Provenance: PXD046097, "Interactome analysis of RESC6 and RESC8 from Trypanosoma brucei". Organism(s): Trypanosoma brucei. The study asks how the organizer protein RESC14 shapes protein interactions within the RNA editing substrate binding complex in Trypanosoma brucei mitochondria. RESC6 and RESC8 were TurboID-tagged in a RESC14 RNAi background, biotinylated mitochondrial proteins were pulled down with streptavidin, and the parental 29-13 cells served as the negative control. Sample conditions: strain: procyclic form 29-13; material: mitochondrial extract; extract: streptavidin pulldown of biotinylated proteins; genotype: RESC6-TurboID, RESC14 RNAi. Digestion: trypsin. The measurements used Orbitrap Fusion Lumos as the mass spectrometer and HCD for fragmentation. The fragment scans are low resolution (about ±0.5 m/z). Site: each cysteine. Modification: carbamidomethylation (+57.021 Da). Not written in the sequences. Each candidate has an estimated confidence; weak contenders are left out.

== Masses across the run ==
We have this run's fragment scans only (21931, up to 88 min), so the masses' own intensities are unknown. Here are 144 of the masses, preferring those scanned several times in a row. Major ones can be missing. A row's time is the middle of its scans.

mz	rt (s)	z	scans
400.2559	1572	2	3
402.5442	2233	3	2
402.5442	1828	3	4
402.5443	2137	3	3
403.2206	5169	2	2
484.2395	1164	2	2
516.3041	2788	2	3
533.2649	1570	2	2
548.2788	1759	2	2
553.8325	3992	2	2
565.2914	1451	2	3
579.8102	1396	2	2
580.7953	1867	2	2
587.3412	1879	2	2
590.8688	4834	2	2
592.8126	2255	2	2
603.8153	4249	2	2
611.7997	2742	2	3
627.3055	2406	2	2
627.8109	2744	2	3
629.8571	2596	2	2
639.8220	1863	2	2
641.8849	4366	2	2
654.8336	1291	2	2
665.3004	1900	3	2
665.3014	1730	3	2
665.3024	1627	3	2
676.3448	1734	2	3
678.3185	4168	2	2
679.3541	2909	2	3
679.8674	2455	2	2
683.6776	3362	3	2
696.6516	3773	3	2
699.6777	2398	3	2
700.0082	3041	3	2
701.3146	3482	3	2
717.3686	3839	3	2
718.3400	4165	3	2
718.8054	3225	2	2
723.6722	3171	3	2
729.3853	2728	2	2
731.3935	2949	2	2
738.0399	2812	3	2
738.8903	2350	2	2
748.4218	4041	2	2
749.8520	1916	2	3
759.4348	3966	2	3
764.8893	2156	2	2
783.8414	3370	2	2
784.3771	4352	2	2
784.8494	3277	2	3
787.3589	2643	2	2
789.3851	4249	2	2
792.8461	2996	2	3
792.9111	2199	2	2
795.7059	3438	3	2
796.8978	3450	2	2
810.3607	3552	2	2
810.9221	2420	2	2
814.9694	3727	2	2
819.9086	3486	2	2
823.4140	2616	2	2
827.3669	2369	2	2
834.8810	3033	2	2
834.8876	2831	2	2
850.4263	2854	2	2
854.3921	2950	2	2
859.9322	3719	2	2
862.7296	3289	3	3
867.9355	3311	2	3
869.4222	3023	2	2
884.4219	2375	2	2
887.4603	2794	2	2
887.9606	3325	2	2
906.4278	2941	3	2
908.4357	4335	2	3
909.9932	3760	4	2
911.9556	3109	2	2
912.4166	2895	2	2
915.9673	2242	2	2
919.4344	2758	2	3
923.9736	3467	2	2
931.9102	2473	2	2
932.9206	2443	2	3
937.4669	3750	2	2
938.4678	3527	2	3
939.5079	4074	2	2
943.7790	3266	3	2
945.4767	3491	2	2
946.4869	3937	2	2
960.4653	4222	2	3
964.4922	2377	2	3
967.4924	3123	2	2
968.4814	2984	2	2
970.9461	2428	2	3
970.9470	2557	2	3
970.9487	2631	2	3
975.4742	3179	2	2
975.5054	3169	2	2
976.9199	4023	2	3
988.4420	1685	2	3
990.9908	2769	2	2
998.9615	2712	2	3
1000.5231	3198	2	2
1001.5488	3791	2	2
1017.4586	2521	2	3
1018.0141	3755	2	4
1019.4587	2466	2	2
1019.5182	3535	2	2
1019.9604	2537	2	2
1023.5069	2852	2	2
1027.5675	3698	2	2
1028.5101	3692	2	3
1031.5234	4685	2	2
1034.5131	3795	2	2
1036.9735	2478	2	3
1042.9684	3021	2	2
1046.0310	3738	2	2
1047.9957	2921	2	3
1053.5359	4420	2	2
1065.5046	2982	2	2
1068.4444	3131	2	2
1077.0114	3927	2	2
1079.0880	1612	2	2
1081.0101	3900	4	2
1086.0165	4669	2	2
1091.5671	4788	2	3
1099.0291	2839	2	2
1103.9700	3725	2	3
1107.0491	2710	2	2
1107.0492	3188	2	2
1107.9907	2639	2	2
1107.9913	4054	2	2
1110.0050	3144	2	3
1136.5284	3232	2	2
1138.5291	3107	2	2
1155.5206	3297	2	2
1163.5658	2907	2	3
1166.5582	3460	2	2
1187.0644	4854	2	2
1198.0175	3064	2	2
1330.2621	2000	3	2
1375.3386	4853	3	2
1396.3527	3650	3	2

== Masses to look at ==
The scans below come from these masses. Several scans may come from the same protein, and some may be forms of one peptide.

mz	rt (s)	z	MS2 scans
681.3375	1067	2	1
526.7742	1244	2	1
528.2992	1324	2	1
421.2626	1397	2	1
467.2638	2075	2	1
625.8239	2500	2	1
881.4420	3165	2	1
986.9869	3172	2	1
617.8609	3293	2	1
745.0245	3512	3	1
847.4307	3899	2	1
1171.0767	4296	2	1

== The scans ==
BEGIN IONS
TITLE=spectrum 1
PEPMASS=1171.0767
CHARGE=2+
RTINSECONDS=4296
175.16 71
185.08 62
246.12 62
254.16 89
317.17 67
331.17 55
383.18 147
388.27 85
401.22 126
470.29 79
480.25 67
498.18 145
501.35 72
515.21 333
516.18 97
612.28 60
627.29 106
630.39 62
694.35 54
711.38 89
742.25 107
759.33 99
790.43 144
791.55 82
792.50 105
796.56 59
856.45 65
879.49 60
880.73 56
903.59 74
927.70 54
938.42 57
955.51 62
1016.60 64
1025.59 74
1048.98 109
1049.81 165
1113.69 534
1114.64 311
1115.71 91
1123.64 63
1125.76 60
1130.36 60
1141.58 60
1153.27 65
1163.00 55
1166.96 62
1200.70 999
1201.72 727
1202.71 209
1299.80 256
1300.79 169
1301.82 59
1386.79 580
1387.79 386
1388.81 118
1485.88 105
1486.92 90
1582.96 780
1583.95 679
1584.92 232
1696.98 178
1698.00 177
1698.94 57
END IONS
Explained peaks: 175.16: y1+ | 246.12: y2+ | 317.17: y3+ | 388.27: y4+ | 401.22: a4+ | 498.18: b5-H2O+ | 501.35: y5+ | 627.29: b6-H2O+ | 630.39: y6+ | 742.25: b7-NH3+ | 759.33: b7+ | 790.43: y7+ | 791.55: y7+ isotope | 856.45: b8+ | 903.59: y8+ | 938.42: b9-NH3+ | 955.51: b9+ | 1016.60: y9+ | 1025.59: b10-NH3+ | 1048.98: y20++ | 1113.69: y10+ | 1114.64: y10+ isotope | 1123.64: b11-H2O+ | 1141.58: b11+ | 1200.70: y11+ | 1201.72: y11+ isotope | 1299.80: y12+ | 1300.79: y12+ isotope | 1386.79: y13+ | 1387.79: y13+ isotope | 1485.88: y14+ | 1486.92: y14+ isotope | 1582.96: y15+ | 1583.95: y15+ isotope | 1696.98: y16+ | 1698.00: y16+ isotope
Best hit: DEPSSENPVSVSPLLCELAAAR (very strong)
Protein: ATP-dependent 6-phosphofructokinase (pfk, O15648)

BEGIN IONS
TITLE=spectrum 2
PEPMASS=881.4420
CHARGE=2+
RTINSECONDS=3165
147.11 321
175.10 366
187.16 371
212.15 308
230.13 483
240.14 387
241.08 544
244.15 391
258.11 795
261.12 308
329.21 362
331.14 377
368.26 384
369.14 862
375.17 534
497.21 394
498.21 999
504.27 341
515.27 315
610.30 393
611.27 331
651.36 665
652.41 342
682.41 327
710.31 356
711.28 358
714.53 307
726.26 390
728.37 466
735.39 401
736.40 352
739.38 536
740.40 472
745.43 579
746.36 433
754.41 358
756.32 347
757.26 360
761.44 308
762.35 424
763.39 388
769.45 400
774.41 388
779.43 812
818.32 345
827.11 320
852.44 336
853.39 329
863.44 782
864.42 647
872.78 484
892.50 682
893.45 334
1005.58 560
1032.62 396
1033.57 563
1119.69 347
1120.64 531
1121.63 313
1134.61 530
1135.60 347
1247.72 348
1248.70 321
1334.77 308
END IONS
Explained peaks: 147.11: y1+ | 230.13: a2+ | 240.14: b2-H2O+ | 241.08: b2-NH3+ | 258.11: b2+ | 261.12: y2+ | 369.14: b3-NH3+ | 375.17: y3+ | 497.21: b4-H2O+ | 498.21: b4-NH3+ | 504.27: y4+ | 515.27: b4+ | 610.30: b5-H2O+ | 651.36: y5+ | 652.41: y5+ isotope | 739.38: b6-H2O+ | 757.26: b6+ | 779.43: y6+ | 852.44: b7-H2O+ | 872.78: p-H2O++ | 892.50: y7+ | 893.45: y7+ isotope | 1005.58: y8+ | 1134.61: y9+ | 1135.60: y9+ isotope | 1247.72: y10+ | 1248.70: y10+ isotope
Best hit: QEQELELIQFENNK (very strong)
Protein: ODAD1 central coiled coil region domain-containing protein (Tb07.10C21.340, Q582I1)

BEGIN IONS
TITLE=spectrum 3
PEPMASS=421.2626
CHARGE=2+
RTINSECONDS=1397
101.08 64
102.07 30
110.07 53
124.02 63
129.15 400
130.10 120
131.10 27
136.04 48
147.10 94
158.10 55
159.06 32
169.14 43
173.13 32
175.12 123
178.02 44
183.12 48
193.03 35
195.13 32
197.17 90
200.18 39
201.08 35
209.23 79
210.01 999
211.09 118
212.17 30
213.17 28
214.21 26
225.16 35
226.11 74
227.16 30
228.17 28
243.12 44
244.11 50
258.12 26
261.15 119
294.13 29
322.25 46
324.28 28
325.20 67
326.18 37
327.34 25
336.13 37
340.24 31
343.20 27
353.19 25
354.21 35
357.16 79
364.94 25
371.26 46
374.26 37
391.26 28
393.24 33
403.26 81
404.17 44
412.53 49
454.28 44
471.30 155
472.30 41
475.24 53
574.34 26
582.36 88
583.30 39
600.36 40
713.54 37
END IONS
Explained peaks: 101.08: a1+ | 129.15: y1-H2O+ | 147.10: y1+ | 225.16: b2-NH3+ | 261.15: y2+ | 343.20: a3+ | 353.19: b3-H2O+ | 354.21: b3-NH3+ | 371.26: b3+ | 374.26: y3+ | 454.28: y4-NH3+ | 471.30: y4+ | 472.30: y4+ isotope | 582.36: y5-H2O+ | 600.36: y5+
Best hit: KIEPLNK (very strong)
Protein: PD-(D/E)XK endonuclease-like domain-containing protein (Tb10.70.5550, Q38C24)

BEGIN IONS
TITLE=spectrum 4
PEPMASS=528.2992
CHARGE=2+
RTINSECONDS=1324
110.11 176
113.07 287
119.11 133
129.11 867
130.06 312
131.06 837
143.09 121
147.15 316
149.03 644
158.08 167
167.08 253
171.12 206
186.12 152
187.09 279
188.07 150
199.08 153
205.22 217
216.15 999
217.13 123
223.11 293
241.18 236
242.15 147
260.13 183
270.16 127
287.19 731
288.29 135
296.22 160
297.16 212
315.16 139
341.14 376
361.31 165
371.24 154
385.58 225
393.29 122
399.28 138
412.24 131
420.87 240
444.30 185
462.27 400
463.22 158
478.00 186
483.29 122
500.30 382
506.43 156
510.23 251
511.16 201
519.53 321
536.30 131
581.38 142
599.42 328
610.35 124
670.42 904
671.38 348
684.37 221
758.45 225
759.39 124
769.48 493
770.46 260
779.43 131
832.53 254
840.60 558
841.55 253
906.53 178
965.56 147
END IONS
Explained peaks: 110.11: imm H | 129.11: y1-H2O+ | 147.15: y1+ | 199.08: b2-NH3+ | 216.15: b2+ | 260.13: y2+ | 270.16: b3-NH3+ | 287.19: b3+ | 361.31: y3+ | 420.87: y8++ | 444.30: y4-H2O+ | 462.27: y4+ | 463.22: y4+ isotope | 478.00: y9++ | 519.53: p-H2O++ | 581.38: y5-H2O+ | 599.42: y5+ | 670.42: y6+ | 671.38: y6+ isotope | 769.48: y7+ | 770.46: y7+ isotope | 779.43: b8-NH3+ | 840.60: y8+ | 841.55: y8+ isotope
Best hit: TNAVAHTTLK (very strong)
Protein: RNA-editing substrate-binding complex 5 protein domain-containing protein (Tb10.389.1910, Q389F5)

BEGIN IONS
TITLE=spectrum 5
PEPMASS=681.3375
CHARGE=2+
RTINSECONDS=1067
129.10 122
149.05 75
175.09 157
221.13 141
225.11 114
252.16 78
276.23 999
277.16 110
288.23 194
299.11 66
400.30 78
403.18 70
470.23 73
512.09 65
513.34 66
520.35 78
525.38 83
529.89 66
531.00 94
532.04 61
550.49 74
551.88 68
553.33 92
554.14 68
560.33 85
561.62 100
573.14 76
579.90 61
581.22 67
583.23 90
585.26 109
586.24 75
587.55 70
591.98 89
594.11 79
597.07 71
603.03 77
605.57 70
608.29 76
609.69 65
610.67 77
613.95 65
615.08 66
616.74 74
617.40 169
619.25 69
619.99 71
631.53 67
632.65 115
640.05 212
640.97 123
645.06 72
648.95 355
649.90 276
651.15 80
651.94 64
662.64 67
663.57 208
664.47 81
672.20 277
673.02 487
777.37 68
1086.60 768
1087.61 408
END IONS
Explained peaks: 175.09: y1+ | 276.23: y2+ | 470.23: b4+ | 520.35: y4+ | 585.26: b5+ | 648.95: y5+ | 672.20: p-H2O++ | 777.37: y6+ | 1086.60: b9+ | 1087.61: b9+ isotope
Best hit: EAIRDKEEDTR (very strong)
Protein: Flagellar protofilament ribbon protein, putative (Tb08.4A8.250, Q57UY7)

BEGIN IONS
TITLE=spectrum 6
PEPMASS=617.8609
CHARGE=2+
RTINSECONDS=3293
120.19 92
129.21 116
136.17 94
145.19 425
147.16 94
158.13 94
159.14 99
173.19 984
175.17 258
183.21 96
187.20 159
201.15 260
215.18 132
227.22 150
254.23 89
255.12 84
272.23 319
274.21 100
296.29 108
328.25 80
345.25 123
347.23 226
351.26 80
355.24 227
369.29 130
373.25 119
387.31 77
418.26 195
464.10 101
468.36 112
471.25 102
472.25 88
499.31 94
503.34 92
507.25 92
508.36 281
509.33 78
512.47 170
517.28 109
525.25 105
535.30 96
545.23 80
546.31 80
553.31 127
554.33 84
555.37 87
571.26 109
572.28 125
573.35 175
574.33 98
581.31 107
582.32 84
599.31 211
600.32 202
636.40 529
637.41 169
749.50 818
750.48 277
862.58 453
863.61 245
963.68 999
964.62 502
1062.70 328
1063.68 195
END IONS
Explained peaks: 136.17: imm Y | 145.19: a2+ | 158.13: y1-NH3+ | 173.19: b2+ | 175.17: y1+ | 254.23: b3-H2O+ | 272.23: b3+ | 274.21: y2+ | 328.25: y3-NH3+ | 345.25: y3+ | 355.24: b4-H2O+ | 373.25: b4+ | 468.36: b5-H2O+ | 508.36: y4+ | 509.33: y4+ isotope | 599.31: b6+ | 636.40: y5+ | 637.41: y5+ isotope | 749.50: y6+ | 750.48: y6+ isotope | 862.58: y7+ | 863.61: y7+ isotope | 963.68: y8+ | 964.62: y8+ isotope | 1062.70: y9+ | 1063.68: y9+ isotope
Best hit: TAVTLLQYAVR (very strong)
Protein: RanBP2-type domain-containing protein (Tb09.211.2790, Q38DM6)

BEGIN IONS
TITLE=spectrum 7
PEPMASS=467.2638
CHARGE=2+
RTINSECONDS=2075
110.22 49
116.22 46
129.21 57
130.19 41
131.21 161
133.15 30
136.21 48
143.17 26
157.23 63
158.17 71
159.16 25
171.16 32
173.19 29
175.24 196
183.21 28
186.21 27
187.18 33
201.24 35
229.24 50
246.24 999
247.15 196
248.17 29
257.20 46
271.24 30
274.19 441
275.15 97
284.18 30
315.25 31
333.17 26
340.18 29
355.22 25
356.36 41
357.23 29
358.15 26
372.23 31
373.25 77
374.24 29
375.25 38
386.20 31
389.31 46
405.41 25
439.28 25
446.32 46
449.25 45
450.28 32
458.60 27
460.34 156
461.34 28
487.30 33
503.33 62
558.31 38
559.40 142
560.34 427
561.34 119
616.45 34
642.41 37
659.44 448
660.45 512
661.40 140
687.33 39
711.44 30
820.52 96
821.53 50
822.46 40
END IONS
Explained peaks: 157.23: y1-H2O+ | 158.17: y1-NH3+ | 175.24: y1+ | 246.24: a2+ | 274.19: b2+ | 372.23: y3-NH3+ | 375.25: b3+ | 389.31: y3+ | 446.32: a4+ | 460.34: y4+ | 461.34: y4+ isotope | 559.40: y5+ | 642.41: y6-H2O+ | 660.45: y6+ | 661.40: y6+ isotope | 820.52: y7+ | 821.53: y7+ isotope
Best hit: LCTVATLR (strong)
Protein: Albumin (ALB, P02768, Homo sapiens), a common contaminant

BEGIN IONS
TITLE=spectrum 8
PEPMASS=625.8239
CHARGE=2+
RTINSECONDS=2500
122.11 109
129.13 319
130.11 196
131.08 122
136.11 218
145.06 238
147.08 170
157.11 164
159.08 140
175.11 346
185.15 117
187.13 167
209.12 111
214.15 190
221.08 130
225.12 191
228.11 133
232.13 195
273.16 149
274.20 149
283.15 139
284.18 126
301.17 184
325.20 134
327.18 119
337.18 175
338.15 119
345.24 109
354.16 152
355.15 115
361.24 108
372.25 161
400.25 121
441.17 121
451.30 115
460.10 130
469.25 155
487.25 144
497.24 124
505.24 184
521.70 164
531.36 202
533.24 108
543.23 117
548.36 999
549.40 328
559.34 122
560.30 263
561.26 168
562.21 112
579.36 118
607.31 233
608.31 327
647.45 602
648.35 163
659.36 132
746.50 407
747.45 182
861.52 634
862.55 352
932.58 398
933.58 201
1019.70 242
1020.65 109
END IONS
Explained peaks: 136.11: imm Y | 145.06: b2+ | 157.11: y1-H2O+ | 175.11: y1+ | 214.15: b3-H2O+ | 232.13: b3+ | 301.17: b4-H2O+ | 372.25: b5-H2O+ | 451.30: y3+ | 487.25: b6-H2O+ | 505.24: b6+ | 531.36: y4-NH3+ | 548.36: y4+ | 549.40: y4+ isotope | 647.45: y5+ | 648.35: y5+ isotope | 746.50: y6+ | 747.45: y6+ isotope | 861.52: y7+ | 862.55: y7+ isotope | 932.58: y8+ | 933.58: y8+ isotope | 1019.70: y9+ | 1020.65: y9+ isotope
Best hit: SGSSADVVPLYR (very strong)
Protein: RanBP2-type domain-containing protein (Tb09.211.2790, Q38DM6)

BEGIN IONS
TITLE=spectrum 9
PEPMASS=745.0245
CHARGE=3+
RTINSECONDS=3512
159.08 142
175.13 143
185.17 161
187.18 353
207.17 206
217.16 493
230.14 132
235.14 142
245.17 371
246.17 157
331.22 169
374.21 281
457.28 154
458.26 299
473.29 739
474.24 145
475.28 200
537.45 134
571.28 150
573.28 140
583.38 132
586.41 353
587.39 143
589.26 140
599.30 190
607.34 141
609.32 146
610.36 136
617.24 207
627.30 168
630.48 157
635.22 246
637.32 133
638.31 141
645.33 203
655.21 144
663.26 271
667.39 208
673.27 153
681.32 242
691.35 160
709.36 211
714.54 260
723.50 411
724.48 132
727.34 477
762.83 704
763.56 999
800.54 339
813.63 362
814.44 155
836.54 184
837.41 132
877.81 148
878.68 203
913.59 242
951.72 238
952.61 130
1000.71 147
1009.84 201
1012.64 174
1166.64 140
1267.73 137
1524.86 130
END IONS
Explained peaks: 175.13: y1+ | 207.17: a2+ | 217.16: b2-H2O+ | 235.14: b2+ | 245.17: y2-NH3+ | 473.29: y4+ | 474.24: y4+ isotope | 475.28: y8++ | 586.41: y5+ | 587.39: y5+ isotope | 667.39: y17+++ | 691.35: b6-H2O+ | 709.36: b6+ | 714.54: y12++ | 723.50: y6+ | 724.48: y6+ isotope | 762.83: y13++ | 813.63: y14++ | 836.54: y7+ | 877.81: y15++ | 951.72: y16++ | 1166.64: y10+ | 1267.73: y11+ | 1524.86: y13+
Best hit: FSPFETPCTGCLLHLPNSR (very strong)
Protein: PD-(D/E)XK endonuclease-like domain-containing protein (Tb10.70.5550, Q38C24)

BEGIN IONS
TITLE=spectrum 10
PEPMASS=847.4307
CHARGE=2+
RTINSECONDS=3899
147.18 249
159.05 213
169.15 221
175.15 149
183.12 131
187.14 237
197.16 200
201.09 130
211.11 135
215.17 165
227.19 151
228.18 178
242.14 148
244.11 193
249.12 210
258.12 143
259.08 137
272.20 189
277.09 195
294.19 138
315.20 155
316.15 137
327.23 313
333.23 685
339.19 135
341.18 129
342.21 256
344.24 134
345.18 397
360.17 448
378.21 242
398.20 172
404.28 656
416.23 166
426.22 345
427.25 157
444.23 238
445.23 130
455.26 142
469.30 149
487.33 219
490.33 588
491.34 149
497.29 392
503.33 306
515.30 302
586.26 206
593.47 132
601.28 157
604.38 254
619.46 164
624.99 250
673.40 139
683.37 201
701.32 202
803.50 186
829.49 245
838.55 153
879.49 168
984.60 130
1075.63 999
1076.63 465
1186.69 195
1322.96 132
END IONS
Explained peaks: 147.18: y1+ | 249.12: a2+ | 277.09: b2+ | 294.19: y2+ | 360.17: b3-H2O+ | 378.21: b3+ | 490.33: y4+ | 491.34: b4+ | 601.28: b5-H2O+ | 619.46: y5+ or b5+ | 838.55: p-H2O++ | 879.49: y7+ | 1075.63: y9+ | 1076.63: y9+ isotope | 1186.69: b10-H2O+ or y10-NH3+
Best hit: EFTLQPVEMEPVFK (very strong)
Protein: Uncharacterized protein (Tb11.01.1560, Q383U9)

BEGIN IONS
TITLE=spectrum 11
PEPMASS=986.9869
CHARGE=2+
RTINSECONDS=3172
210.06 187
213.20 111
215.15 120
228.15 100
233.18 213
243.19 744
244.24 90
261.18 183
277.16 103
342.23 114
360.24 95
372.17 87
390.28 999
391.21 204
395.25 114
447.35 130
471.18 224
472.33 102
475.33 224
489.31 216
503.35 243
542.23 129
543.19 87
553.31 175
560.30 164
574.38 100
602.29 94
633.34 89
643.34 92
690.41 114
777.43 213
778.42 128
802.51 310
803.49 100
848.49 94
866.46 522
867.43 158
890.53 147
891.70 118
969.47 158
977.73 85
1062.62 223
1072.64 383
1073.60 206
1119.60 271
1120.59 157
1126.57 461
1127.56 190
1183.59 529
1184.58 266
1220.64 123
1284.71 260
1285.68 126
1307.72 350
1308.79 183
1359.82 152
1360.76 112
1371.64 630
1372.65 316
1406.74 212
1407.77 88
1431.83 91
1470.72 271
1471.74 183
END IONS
Explained peaks: no ion series assigned
Best hit: no reliable match

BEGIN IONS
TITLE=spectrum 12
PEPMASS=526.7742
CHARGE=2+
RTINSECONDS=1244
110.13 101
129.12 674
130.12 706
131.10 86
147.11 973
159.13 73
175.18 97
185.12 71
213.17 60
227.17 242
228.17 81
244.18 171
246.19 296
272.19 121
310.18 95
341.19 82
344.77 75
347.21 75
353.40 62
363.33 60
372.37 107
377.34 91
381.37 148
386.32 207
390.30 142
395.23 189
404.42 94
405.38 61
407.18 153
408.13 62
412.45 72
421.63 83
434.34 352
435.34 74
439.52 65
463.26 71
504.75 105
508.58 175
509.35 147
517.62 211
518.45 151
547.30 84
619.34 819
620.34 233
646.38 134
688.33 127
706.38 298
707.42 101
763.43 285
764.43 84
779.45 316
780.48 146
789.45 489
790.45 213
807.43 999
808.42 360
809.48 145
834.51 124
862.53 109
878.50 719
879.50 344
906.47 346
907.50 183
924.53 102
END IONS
Explained peaks: 129.12: y1-H2O+ | 130.12: y1-NH3+ | 147.11: y1+ | 227.17: b2-NH3+ | 244.18: b2+ | 246.19: y2+ | 347.21: y3+ | 390.30: b3-NH3+ | 404.42: b7++ | 407.18: b3+ | 434.34: y4+ | 435.34: y4+ isotope | 619.34: b5+ | 620.34: b5+ isotope | 646.38: y6+ | 688.33: b6-H2O+ | 706.38: b6+ | 707.42: b6+ isotope | 789.45: b7-H2O+ | 790.45: b7-H2O+ isotope | 807.43: b7+ | 808.42: b7+ isotope | 809.48: y7+ | 906.47: b8+ | 907.50: b8+ isotope
Best hit: SRYPDSTVK (very strong)
Protein: ATP-dependent 6-phosphofructokinase (pfk, O15648)

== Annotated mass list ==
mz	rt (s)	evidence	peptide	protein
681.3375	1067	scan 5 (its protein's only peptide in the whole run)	EAIRDKEEDTR	Tb08.4A8.250 (rests on one peptide)
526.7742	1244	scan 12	SRYPDSTVK	pfk
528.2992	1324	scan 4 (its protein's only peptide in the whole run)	TNAVAHTTLK	RNA-editing substrate-binding complex 5 protein domain-containing protein (Q389F5) (rests on one peptide)
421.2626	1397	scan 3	KIEPLNK	PD-(D/E)XK endonuclease-like domain-containing protein (Q38C24)
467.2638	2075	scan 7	LCTVATLR	ALB of Homo sapiens, a contaminant
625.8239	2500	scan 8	SGSSADVVPLYR	RanBP2-type domain-containing protein (Q38DM6)
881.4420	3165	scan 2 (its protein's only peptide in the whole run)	QEQELELIQFENNK	Tb07.10C21.340 (rests on one peptide)
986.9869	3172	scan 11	no label	-
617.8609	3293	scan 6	TAVTLLQYAVR	RanBP2-type domain-containing protein (Q38DM6)
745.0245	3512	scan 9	FSPFETPCTGCLLHLPNSR	PD-(D/E)XK endonuclease-like domain-containing protein (Q38C24)
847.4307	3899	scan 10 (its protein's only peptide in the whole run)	EFTLQPVEMEPVFK	Uncharacterized protein (Q383U9) (rests on one peptide)
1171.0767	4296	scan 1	DEPSSENPVSVSPLLCELAAAR	pfk

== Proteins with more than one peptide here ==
- Scans 1 and 12: 2 peptides of ATP-dependent 6-phosphofructokinase (pfk, O15648). These scans cover residues 67-88 and 366-374 of its 487 residues.
- Scans 3 and 9: 2 peptides of PD-(D/E)XK endonuclease-like domain-containing protein (Tb10.70.5550, Q38C24). These scans cover residues 222-240 and 269-275 of its 338 residues.
- Scans 6 and 8: 2 peptides of RanBP2-type domain-containing protein (Tb09.211.2790, Q38DM6). These scans cover residues 173-183 and 457-468 of its 1224 residues.